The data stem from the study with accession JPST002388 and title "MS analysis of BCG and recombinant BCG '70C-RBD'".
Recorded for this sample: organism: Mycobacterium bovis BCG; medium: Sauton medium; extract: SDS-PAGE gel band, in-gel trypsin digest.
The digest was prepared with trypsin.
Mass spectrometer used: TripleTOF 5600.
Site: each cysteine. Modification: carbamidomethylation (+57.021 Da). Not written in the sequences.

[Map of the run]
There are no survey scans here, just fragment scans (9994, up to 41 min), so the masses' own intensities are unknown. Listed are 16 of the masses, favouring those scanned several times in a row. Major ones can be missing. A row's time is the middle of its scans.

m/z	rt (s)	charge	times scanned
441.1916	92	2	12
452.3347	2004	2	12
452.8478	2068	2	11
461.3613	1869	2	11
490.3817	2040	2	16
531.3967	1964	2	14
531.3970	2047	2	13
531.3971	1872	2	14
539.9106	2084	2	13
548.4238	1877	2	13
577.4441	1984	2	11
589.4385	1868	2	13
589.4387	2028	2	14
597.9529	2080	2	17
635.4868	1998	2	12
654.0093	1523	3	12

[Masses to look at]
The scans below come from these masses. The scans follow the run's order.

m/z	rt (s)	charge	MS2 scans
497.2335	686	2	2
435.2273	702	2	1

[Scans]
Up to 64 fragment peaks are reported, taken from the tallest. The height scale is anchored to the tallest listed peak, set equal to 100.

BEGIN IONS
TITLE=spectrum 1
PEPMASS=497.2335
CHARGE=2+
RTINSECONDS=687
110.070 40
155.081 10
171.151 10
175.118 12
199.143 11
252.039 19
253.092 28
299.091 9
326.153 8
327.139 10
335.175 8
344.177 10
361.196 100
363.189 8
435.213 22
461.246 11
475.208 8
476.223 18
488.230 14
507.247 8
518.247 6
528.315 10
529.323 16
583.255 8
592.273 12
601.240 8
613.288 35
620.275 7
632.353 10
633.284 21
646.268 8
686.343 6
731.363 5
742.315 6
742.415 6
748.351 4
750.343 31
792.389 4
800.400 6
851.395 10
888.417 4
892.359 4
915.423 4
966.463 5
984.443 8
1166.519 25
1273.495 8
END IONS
Matches:
  AATHHDWR: 99%
Matched peaks: y1 (175.118), y2 (361.196), y3 (476.223), y4 (613.288), y5 (750.343), y6 (851.395), b5 (518.247), b6 (633.284), y2-NH3 (344.177), b4-H2O (363.189), precursor-H2O 2+ (488.230), internal-HD (253.092), imm. H (110.070)

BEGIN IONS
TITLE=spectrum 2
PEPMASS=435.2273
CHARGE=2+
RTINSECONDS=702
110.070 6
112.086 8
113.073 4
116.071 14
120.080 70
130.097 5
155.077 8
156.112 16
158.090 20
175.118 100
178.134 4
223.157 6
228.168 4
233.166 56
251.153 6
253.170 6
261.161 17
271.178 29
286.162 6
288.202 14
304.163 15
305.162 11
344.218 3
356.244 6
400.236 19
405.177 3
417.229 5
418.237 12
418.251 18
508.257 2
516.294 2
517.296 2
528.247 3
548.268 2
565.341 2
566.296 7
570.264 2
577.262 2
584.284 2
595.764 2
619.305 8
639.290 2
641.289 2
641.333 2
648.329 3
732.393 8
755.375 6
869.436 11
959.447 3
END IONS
Matches:
  HLLSDER: 99%
Matched peaks: y1 (175.118), y2 (304.163), y5 (619.305), y6 (732.393), b2 (251.153), b5 (566.296), y1-NH3 (158.090), a2 (223.157), imm. H (110.070), imm. R-NH3 (112.086)

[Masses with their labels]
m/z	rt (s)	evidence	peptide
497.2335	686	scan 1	AATHHDWR
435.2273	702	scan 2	HLLSDER